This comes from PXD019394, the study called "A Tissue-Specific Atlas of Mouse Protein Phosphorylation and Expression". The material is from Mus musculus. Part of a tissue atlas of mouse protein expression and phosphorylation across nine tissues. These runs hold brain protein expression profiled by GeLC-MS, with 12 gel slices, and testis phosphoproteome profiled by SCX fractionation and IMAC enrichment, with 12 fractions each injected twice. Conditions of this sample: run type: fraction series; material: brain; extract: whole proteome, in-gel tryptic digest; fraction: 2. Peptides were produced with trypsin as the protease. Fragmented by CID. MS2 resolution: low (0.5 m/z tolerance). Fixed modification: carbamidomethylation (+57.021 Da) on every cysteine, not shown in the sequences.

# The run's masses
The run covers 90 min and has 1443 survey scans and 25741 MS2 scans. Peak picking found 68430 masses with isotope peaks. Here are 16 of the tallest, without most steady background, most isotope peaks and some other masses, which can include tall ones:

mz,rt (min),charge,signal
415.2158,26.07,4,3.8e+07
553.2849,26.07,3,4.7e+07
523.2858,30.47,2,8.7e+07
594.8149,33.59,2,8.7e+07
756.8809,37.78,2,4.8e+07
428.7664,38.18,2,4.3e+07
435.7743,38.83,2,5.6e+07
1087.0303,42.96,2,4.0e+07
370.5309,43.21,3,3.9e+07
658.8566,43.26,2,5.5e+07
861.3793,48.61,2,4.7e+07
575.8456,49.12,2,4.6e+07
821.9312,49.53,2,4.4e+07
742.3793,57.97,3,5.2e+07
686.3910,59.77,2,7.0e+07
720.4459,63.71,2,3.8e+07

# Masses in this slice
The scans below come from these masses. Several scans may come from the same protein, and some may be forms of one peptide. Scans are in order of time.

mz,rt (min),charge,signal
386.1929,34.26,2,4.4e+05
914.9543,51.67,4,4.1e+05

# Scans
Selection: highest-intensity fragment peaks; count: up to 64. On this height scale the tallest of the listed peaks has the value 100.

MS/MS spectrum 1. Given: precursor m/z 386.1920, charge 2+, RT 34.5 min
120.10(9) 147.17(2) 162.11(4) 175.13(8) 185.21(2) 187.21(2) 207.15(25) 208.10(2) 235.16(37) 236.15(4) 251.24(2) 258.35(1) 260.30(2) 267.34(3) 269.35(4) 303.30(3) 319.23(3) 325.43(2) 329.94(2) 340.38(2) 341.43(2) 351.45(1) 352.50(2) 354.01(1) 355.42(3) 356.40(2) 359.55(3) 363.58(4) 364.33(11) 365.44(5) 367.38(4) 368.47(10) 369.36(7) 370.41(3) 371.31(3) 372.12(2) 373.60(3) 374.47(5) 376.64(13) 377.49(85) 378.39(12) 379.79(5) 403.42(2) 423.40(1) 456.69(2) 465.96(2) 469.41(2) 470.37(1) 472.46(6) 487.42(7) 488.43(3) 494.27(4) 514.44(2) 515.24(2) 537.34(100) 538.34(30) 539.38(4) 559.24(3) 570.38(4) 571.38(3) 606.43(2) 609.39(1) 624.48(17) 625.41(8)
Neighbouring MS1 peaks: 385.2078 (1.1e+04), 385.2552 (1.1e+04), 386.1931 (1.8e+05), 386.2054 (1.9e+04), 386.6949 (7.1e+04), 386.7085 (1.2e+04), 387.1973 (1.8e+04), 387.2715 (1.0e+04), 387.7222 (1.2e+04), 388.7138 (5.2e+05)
Peak labels: a2 (207.15), b2 (235.16), precursor-H2O^2 (377.49), b5 (494.27), y5 (537.34), y5 isotope (538.34), y6-H2O (606.43), y6 (624.48)
Peptide: FSATSMK
Estimated confidence: weak
Competing matches: none in contention
Protein: Nischarin (Nisch, Q80TM9), if the peptide is right

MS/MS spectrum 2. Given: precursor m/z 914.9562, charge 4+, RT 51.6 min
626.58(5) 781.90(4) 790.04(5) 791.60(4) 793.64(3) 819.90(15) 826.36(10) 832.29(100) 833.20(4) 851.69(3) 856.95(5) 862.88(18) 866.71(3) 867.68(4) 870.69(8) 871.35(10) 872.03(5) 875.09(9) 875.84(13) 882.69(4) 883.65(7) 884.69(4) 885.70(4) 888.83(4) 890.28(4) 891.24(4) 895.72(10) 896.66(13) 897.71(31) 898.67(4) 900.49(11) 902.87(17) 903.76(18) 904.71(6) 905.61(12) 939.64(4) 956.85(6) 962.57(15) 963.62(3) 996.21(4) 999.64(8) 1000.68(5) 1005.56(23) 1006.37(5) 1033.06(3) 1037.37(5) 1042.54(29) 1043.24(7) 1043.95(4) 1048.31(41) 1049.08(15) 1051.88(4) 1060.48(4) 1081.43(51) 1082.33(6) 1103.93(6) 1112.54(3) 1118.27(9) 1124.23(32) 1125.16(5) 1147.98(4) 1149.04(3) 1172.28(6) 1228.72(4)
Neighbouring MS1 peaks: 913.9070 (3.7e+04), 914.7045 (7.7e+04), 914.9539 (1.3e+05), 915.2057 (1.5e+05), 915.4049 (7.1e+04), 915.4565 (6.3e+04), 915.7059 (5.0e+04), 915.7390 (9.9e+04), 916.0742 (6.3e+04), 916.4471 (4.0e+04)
Peak labels: b16^2 or y24^3 (862.88), y25^3 (895.72), y17^2 (902.87), y28^3 (1005.56), y29^3 (1048.31), y31^3 (1124.23), y23^2 (1228.72)
Peptide: TGQEVQEEAVEIHSEGQPGQQQSQLAQLHASLAK as its M+1 isotope
Estimated confidence: weak
Competing matches: none in contention
Protein: Nuclear mitotic apparatus protein 1 (Numa1, E9Q7G0), if the peptide is right

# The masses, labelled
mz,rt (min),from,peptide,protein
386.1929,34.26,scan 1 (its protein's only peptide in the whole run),FSATSMK (uncertain),"Nisch, if the peptide is right (rests on one peptide)"
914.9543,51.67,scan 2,TGQEVQEEAVEIHSEGQPGQQQSQLAQLHASLAK as its M+1 isotope (uncertain),"Numa1, if the peptide is right"